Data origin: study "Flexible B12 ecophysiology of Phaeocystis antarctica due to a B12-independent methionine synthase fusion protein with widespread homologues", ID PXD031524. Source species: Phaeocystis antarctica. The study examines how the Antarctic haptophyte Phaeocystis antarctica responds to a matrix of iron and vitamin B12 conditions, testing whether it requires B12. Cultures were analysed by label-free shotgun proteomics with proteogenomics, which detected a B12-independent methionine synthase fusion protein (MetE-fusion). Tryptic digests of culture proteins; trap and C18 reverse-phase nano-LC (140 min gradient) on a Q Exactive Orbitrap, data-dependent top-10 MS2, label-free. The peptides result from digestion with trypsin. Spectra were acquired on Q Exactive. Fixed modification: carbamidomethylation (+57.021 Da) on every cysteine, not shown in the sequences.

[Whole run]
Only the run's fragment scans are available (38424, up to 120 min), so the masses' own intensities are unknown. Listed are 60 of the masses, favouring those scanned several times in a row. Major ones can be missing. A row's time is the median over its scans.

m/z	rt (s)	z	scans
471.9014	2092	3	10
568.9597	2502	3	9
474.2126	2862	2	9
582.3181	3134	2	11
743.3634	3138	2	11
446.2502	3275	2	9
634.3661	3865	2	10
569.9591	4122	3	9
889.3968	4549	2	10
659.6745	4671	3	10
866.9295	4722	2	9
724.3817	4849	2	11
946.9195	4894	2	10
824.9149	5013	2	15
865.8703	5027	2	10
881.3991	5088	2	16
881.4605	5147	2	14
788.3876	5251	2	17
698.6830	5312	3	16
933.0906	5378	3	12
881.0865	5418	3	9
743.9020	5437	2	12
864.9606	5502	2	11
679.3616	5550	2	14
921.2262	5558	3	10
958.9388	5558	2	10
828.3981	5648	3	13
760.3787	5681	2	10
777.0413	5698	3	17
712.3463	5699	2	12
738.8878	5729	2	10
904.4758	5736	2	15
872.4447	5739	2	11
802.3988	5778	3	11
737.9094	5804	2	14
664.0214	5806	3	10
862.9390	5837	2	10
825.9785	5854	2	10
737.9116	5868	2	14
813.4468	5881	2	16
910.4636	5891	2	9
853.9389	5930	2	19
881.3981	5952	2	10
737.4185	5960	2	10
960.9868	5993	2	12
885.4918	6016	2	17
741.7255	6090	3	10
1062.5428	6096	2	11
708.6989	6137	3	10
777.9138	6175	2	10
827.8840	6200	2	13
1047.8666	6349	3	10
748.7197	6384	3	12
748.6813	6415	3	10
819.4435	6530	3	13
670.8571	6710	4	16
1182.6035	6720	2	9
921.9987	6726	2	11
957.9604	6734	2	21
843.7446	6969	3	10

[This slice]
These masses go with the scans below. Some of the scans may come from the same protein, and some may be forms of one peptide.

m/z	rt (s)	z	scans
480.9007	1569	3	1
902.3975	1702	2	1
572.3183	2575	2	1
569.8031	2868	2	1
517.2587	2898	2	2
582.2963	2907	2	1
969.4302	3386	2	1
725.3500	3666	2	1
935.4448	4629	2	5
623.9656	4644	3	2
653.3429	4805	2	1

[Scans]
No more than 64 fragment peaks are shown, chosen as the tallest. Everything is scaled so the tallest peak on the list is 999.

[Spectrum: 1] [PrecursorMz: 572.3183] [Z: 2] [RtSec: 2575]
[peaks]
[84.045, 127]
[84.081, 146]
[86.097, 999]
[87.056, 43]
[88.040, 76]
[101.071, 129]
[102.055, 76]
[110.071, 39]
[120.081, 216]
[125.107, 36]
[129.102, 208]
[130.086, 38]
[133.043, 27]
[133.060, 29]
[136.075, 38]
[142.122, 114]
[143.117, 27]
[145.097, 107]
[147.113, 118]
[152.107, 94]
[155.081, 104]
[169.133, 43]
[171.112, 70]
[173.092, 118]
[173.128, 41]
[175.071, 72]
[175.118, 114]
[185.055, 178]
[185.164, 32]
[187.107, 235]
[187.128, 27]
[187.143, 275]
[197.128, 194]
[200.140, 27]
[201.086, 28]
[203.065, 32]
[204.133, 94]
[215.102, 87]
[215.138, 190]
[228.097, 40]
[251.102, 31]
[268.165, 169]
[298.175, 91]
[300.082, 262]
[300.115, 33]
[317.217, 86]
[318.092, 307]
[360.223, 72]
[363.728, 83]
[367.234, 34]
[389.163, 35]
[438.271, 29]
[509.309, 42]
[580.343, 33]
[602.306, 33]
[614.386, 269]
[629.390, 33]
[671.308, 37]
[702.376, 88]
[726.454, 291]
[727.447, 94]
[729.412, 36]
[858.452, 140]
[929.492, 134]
Assignments:
mz,ion
84.045,Imm-E-H2O
84.081,Imm-K-NH3
86.097,Imm-L/I
88.040,Imm-D
102.055,Imm-E
129.102,y1-H2O
130.086,y1-NH3
143.117,int. LG-CO
145.097,int. TA-CO
147.113,y1
155.081,int. TA-H2O
171.112,int. LG
173.092,int. TA
187.107,y2-NH3
187.143,a2
197.128,b2-H2O
201.086,int. AE
204.133,y2
215.138,b2
268.165,b3-H2O
298.175,int. PSL
317.217,y3
614.386,y6
729.412,y7
858.452,y8
929.492,y9
Possible identities:
1) LTAEDPSLLGK 99%

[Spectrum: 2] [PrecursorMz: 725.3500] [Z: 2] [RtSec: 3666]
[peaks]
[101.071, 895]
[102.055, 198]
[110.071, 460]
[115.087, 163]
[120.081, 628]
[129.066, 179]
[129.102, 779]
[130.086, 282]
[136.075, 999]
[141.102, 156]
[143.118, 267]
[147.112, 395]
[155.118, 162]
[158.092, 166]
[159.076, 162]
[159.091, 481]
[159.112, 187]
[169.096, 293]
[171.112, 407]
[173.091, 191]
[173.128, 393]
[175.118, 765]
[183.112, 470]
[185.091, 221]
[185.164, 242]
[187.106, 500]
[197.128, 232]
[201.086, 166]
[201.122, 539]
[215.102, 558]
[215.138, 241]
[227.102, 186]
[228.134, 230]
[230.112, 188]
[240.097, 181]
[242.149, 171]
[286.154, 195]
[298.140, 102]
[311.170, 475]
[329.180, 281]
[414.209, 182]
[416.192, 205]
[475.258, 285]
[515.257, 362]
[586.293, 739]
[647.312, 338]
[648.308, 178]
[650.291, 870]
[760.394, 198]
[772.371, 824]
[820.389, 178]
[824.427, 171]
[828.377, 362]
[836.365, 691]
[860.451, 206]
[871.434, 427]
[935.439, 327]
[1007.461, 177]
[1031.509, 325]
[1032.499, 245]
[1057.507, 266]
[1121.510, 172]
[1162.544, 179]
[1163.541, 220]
Assignments:
mz,ion
101.071,Imm-Q
158.092,y1-NH3
159.091,Imm-W
173.128,a2
175.118,y1
183.112,b2-H2O
201.122,b2
311.170,b3-H2O
329.180,b3
414.209,int. QWV
416.192,int. TQW
515.257,b4
586.293,y6-CH4SO
650.291,y6
772.371,y7-CH4SO
836.365,y7
871.434,y8-CH4SO
935.439,y8
1121.510,y9
Possible identities:
1) VTQWVWPSGM(+15.99)SR 99%

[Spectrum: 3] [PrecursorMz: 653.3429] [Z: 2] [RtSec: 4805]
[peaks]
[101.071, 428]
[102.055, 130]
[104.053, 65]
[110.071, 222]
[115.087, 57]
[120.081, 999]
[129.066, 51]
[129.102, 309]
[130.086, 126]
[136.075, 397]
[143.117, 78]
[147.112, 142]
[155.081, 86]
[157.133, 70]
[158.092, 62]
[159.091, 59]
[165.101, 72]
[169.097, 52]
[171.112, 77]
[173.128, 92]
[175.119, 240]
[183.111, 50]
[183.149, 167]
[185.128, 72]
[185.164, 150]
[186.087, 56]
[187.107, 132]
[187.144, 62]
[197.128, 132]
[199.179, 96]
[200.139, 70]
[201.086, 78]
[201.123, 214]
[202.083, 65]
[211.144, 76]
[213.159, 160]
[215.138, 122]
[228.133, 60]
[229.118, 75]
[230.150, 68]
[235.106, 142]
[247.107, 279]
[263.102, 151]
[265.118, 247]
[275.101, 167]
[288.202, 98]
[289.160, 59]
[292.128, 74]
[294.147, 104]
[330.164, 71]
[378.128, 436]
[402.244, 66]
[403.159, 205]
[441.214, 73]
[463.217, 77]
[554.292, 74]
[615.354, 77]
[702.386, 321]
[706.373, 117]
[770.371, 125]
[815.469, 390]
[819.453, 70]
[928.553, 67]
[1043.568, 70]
Assignments:
mz,ion
120.081,Imm-F
158.092,y1-NH3
175.119,y1
235.106,a2
263.102,b2
289.160,y2
378.128,b3
402.244,y3
615.354,y5
702.386,y6
815.469,y7
928.553,y8
Possible identities:
1) FDDILSNVINR 99%

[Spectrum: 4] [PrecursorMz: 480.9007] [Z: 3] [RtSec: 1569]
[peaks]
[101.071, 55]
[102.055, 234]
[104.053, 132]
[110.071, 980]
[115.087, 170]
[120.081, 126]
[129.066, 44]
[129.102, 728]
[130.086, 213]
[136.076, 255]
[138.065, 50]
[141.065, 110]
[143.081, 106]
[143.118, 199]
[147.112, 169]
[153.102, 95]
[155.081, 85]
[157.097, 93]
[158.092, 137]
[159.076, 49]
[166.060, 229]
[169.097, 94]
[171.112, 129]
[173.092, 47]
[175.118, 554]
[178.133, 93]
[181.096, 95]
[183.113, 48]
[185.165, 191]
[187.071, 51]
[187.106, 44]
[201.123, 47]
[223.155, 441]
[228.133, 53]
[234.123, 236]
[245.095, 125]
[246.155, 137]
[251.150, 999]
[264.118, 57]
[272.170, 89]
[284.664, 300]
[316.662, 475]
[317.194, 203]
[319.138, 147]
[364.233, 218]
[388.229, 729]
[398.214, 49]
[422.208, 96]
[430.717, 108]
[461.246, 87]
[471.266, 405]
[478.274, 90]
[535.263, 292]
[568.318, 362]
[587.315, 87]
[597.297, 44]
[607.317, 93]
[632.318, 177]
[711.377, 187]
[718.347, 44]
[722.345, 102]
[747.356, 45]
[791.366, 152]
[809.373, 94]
Assignments:
mz,ion
102.055,Imm-E
104.053,Imm-M
110.071,Imm-H
115.087,int. AA-CO
143.081,int. AA
158.092,y1-NH3
175.118,y1
223.155,a2
228.133,int. IN
245.095,int. PM(+15.99)
246.155,y2
251.150,b2
284.664,y6-CH4SO 2+
316.662,y6 2+
317.194,y3
364.233,b3
388.229,y4
461.246,b4-NH3
471.266,y5-CH4SO
478.274,b4
535.263,y5
568.318,y6-CH4SO
607.317,b5
632.318,y6
722.345,b6
791.366,b7-H2O
809.373,b7
Possible identities:
1) LHINEDSPM(+15.99)AAAR 99%

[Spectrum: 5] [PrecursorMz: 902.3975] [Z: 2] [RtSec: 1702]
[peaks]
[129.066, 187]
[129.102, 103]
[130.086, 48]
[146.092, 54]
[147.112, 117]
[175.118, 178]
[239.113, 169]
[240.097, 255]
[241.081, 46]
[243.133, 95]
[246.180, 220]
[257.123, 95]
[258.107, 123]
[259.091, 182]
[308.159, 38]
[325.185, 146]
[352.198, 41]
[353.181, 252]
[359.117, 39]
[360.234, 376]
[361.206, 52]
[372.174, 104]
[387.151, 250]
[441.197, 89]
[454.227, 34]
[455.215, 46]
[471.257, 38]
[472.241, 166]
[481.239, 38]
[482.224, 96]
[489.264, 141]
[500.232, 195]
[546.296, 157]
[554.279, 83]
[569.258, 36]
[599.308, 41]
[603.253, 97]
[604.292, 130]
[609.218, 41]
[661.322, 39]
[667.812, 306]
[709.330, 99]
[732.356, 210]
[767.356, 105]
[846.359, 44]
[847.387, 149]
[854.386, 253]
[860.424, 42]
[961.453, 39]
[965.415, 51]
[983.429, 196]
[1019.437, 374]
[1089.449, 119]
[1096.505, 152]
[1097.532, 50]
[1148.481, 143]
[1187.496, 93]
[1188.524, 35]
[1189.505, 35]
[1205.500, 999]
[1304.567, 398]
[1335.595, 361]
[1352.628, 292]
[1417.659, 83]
Assignments:
mz,ion
175.118,y1
241.081,b2-H2O
259.091,b2
387.151,b4
472.241,a5
482.224,b5-H2O
500.232,b5
599.308,b6
603.253,y11 2+
709.330,y13 2+
767.356,b8-H2O
1019.437,y9
1187.496,y11-H2O
1205.500,y11
1304.567,y12
1417.659,y13
Possible identities:
1) (+42.01)-ESAGLVADEADEEAAER 70%
2) (+42.01)-ESAGLAVDEADEEAAER 5%
3) none of these 25%
The peaks leave doubt about the order of one residue pair.

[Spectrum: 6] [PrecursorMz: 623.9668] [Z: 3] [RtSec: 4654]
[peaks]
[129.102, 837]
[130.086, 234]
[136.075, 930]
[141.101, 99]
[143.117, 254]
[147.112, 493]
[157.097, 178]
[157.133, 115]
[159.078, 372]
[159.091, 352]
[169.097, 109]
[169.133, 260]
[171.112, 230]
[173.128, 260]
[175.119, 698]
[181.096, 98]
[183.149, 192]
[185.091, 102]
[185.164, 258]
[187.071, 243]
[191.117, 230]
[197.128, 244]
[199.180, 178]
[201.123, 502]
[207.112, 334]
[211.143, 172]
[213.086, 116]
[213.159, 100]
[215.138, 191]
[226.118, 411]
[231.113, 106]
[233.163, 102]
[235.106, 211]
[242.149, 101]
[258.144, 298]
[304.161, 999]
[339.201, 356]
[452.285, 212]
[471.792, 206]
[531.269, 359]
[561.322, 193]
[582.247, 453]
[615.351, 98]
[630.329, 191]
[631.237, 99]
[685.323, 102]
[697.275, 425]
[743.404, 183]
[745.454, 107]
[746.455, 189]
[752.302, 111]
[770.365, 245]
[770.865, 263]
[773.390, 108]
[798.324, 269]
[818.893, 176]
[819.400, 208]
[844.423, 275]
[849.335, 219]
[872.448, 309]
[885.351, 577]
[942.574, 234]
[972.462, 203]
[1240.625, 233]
Assignments:
mz,ion
136.075,Imm-Y
175.119,y1
183.149,a2
211.143,b2
304.161,y2
339.201,b3
452.285,b4
582.247,y4
615.351,b5
697.275,y5
743.404,b6
798.324,y6
872.448,b7
885.351,y7
Possible identities:
1) LPQIYQELSTDYDER 99%

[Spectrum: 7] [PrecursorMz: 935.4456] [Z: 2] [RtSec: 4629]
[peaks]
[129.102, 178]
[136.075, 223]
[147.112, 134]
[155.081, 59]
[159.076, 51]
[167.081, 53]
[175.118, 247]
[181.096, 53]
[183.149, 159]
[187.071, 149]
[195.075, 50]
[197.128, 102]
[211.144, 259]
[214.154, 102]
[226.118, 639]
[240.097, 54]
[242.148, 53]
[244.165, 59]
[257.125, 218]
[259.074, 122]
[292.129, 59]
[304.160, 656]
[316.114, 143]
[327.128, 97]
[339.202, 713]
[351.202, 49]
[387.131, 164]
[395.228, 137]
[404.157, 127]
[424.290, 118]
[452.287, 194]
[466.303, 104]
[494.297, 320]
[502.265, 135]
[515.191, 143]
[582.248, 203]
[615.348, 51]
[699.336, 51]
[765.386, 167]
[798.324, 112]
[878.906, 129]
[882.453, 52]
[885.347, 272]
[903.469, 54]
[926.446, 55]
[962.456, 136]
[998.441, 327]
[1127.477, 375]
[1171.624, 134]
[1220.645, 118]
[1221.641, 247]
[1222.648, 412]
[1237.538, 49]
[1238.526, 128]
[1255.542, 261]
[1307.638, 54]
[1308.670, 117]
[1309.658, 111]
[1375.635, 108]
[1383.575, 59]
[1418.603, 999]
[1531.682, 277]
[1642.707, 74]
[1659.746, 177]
The same neutral mass as scan 6, in a different charge state and at about the same time. Recurring here: that scan's b3, b4, b5, y1, y2, y4, y6 and y7.
Assignments:
mz,ion
136.075,Imm-Y
175.118,y1
183.149,a2
211.144,b2
214.154,int. QI-CO
226.118,int. PQ
242.148,int. QI
292.129,int. YQ
304.160,y2
339.202,b3
424.290,a4
452.287,b4
502.265,int. PQIY
582.248,y4
615.348,b5
798.324,y6
878.906,y14 2+
885.347,y7
926.446,precursor-H2O 2+
998.441,y8
1127.477,y9
1237.538,y10-H2O
1255.542,y10
1418.603,y11
1531.682,y12
1642.707,y13-NH3
1659.746,y13
Possible identities:
1) LPQIYQELSTDYDER 99%

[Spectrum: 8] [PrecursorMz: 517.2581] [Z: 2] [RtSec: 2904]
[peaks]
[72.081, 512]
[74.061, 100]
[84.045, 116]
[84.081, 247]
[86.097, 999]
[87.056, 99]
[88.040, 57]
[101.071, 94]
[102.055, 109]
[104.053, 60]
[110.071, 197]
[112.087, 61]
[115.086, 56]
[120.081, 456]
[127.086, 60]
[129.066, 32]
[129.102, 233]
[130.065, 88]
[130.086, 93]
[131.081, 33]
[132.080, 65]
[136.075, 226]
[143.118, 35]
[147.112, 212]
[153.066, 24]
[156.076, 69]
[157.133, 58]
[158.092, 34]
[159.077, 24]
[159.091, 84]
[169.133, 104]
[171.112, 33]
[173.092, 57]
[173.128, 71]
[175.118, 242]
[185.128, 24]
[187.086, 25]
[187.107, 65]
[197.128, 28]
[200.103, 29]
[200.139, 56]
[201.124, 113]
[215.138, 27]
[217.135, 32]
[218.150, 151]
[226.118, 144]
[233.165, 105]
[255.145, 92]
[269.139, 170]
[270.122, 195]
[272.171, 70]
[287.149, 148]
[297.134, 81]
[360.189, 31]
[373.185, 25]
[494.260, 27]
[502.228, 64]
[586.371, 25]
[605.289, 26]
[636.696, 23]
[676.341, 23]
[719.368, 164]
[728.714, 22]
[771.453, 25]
Assignments:
mz,ion
84.045,Imm-E-H2O
84.081,Imm-K-NH3
101.071,a1
102.055,Imm-E
120.081,Imm-F
129.102,y1-H2O
130.086,y1-NH3
147.112,y1
159.091,Imm-W
200.139,y2-H2O
201.124,y2-NH3
218.150,y2
287.149,a2
297.134,b2-H2O
360.189,y6 2+
373.185,int. PQF
494.260,y4
502.228,int. PQFE
605.289,y5-NH3
719.368,y6
Possible identities:
1) QWPQFEAK 95%

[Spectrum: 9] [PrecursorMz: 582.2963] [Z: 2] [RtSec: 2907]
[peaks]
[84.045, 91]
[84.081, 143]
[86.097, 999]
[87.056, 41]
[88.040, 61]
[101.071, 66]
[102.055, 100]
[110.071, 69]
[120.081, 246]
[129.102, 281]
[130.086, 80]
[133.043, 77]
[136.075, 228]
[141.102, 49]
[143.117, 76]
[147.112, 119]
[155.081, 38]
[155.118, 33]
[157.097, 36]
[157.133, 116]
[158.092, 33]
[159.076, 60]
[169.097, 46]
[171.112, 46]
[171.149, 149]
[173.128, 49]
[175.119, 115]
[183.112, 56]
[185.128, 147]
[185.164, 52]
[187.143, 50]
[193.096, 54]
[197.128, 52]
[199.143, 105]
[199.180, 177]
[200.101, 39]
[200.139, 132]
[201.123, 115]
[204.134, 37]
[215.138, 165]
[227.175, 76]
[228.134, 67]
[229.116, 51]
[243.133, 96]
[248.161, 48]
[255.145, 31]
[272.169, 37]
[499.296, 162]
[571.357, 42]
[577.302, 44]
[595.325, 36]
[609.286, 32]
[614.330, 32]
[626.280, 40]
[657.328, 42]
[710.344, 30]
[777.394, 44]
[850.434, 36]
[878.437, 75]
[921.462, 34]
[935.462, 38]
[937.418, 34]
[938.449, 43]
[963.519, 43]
Assignments:
mz,ion
86.097,Imm-L/I
87.056,Imm-N
88.040,Imm-D
133.043,Imm-C(cam)
136.075,Imm-Y
158.092,y1-NH3
175.119,y1
199.180,a2
227.175,b2
499.296,y4
614.330,y5
777.394,y6
937.418,y7
Possible identities:
1) LLCYDPNLR 80%
2) none of these 20%

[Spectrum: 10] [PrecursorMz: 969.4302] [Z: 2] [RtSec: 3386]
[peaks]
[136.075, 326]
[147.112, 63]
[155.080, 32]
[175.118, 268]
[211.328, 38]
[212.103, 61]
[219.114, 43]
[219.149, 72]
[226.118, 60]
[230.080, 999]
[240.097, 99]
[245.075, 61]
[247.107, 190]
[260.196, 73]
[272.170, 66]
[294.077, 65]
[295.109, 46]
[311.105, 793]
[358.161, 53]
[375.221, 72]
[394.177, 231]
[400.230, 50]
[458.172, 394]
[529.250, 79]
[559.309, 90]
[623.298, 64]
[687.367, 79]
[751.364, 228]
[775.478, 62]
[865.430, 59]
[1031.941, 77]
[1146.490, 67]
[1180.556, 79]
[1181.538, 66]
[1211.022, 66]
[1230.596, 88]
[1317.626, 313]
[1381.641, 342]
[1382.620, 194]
Assignments:
mz,ion
136.075,Imm-Y
147.112,y1
247.107,b2-CH4SO
260.196,y2
311.105,b2
375.221,y3
394.177,b3-CH4SO
458.172,b3
559.309,y5-CH4SO
623.298,y5
687.367,y7-CH4SO
751.364,y7
1180.556,y11
1230.596,y12-CH4SO
1317.626,y13-CH4SO
Possible identities:
1) YM(+15.99)FVSNSDNLGATM(+15.99)DLK 99%

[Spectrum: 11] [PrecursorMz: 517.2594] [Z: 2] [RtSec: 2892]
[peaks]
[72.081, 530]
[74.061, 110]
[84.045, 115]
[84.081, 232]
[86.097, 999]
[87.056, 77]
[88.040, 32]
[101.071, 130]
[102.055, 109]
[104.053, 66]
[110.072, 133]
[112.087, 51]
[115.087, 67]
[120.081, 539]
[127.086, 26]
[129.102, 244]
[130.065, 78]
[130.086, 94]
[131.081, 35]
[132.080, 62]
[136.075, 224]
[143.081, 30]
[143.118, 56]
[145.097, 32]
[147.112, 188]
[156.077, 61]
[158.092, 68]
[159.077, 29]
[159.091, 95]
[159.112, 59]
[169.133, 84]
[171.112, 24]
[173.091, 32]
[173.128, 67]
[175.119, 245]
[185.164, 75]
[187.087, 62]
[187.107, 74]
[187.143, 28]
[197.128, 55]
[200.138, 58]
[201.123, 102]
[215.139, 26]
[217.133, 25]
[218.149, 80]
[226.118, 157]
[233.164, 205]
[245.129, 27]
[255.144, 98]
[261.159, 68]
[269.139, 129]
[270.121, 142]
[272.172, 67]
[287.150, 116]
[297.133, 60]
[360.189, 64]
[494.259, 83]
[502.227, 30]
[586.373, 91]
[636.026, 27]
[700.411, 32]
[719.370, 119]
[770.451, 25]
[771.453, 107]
Same precursor as scan 8 and at about the same time. The peaks in common include that scan's y1, y2, y4, y6 and y6 2+.
Assignments:
mz,ion
84.045,Imm-E-H2O
84.081,Imm-K-NH3
101.071,a1
102.055,Imm-E
120.081,Imm-F
129.102,y1-H2O
130.086,y1-NH3
147.112,y1
159.091,Imm-W
200.138,y2-H2O
201.123,y2-NH3
218.149,y2
287.150,a2
297.133,b2-H2O
360.189,y6 2+
494.259,y4
502.227,int. PQFE
719.370,y6
Possible identities:
1) QWPQFEAK 98%

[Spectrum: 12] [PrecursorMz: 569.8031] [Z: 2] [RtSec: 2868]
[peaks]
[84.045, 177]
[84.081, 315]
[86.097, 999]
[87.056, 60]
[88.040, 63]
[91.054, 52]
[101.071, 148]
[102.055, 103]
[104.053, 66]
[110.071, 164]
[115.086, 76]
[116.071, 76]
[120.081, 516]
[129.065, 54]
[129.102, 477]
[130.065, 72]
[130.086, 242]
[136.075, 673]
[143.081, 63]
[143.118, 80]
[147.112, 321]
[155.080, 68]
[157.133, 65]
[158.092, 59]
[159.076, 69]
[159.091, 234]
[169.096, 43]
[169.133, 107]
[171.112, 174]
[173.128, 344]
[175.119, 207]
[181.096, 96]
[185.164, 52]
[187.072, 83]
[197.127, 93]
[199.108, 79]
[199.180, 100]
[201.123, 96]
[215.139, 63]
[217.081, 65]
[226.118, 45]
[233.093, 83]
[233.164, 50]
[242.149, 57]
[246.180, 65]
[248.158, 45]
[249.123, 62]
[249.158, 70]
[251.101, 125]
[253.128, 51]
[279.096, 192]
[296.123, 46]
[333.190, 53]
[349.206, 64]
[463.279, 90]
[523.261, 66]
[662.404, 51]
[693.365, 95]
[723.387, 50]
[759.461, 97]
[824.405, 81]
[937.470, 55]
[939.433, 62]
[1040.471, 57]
Assignments:
mz,ion
84.081,Imm-K-NH3
86.097,Imm-L/I
88.040,Imm-D
129.102,y1-H2O
130.086,y1-NH3
136.075,Imm-Y
147.112,y1
248.158,y2
251.101,a2
279.096,b2
349.206,y3
662.404,y6
759.461,y7
Possible identities:
1) YDTPSLLTTK 99%

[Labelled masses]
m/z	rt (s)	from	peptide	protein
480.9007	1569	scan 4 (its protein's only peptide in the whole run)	LHINEDSPM(+15.99)AAAR	Uncharacterized protein (A0A7S0HRI2) (rests on one peptide)
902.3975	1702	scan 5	(+42.01)-ESAGLVADEADEEAAER (uncertain)	-
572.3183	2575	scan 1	LTAEDPSLLGK	UTP--glucose-1-phosphate uridylyltransferase (A0A7S0EGG7)
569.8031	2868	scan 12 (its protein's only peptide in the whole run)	YDTPSLLTTK	Uncharacterized protein (A0A7S0I638) (rests on one peptide)
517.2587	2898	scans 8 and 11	QWPQFEAK	UTP--glucose-1-phosphate uridylyltransferase (A0A7S0EGG7)
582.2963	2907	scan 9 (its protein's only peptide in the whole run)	LLCYDPNLR (uncertain)	Protein kinase domain-containing protein (A0A7S0ENQ8), if the peptide is right (rests on one peptide)
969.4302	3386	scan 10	YM(+15.99)FVSNSDNLGATM(+15.99)DLK	UTP--glucose-1-phosphate uridylyltransferase (A0A7S0EGG7)
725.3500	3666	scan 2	VTQWVWPSGM(+15.99)SR	DUF1499 domain-containing protein (A0A7S0ETI2)
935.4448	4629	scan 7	LPQIYQELSTDYDER	Prohibitin (A0A7S0EQP5)
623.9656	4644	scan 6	LPQIYQELSTDYDER	Prohibitin (A0A7S0EQP5)
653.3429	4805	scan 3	FDDILSNVINR	NAD(P)-binding domain-containing protein (A0A7S0E5F8)

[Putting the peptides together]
- Scans 1, 8, 10 and 11: 3 peptides of UTP--glucose-1-phosphate uridylyltransferase (PANT1444_LOCUS7698, A0A7S0EGG7). These scans cover residues 18-25, 71-81 and 217-233 of its 478 residues.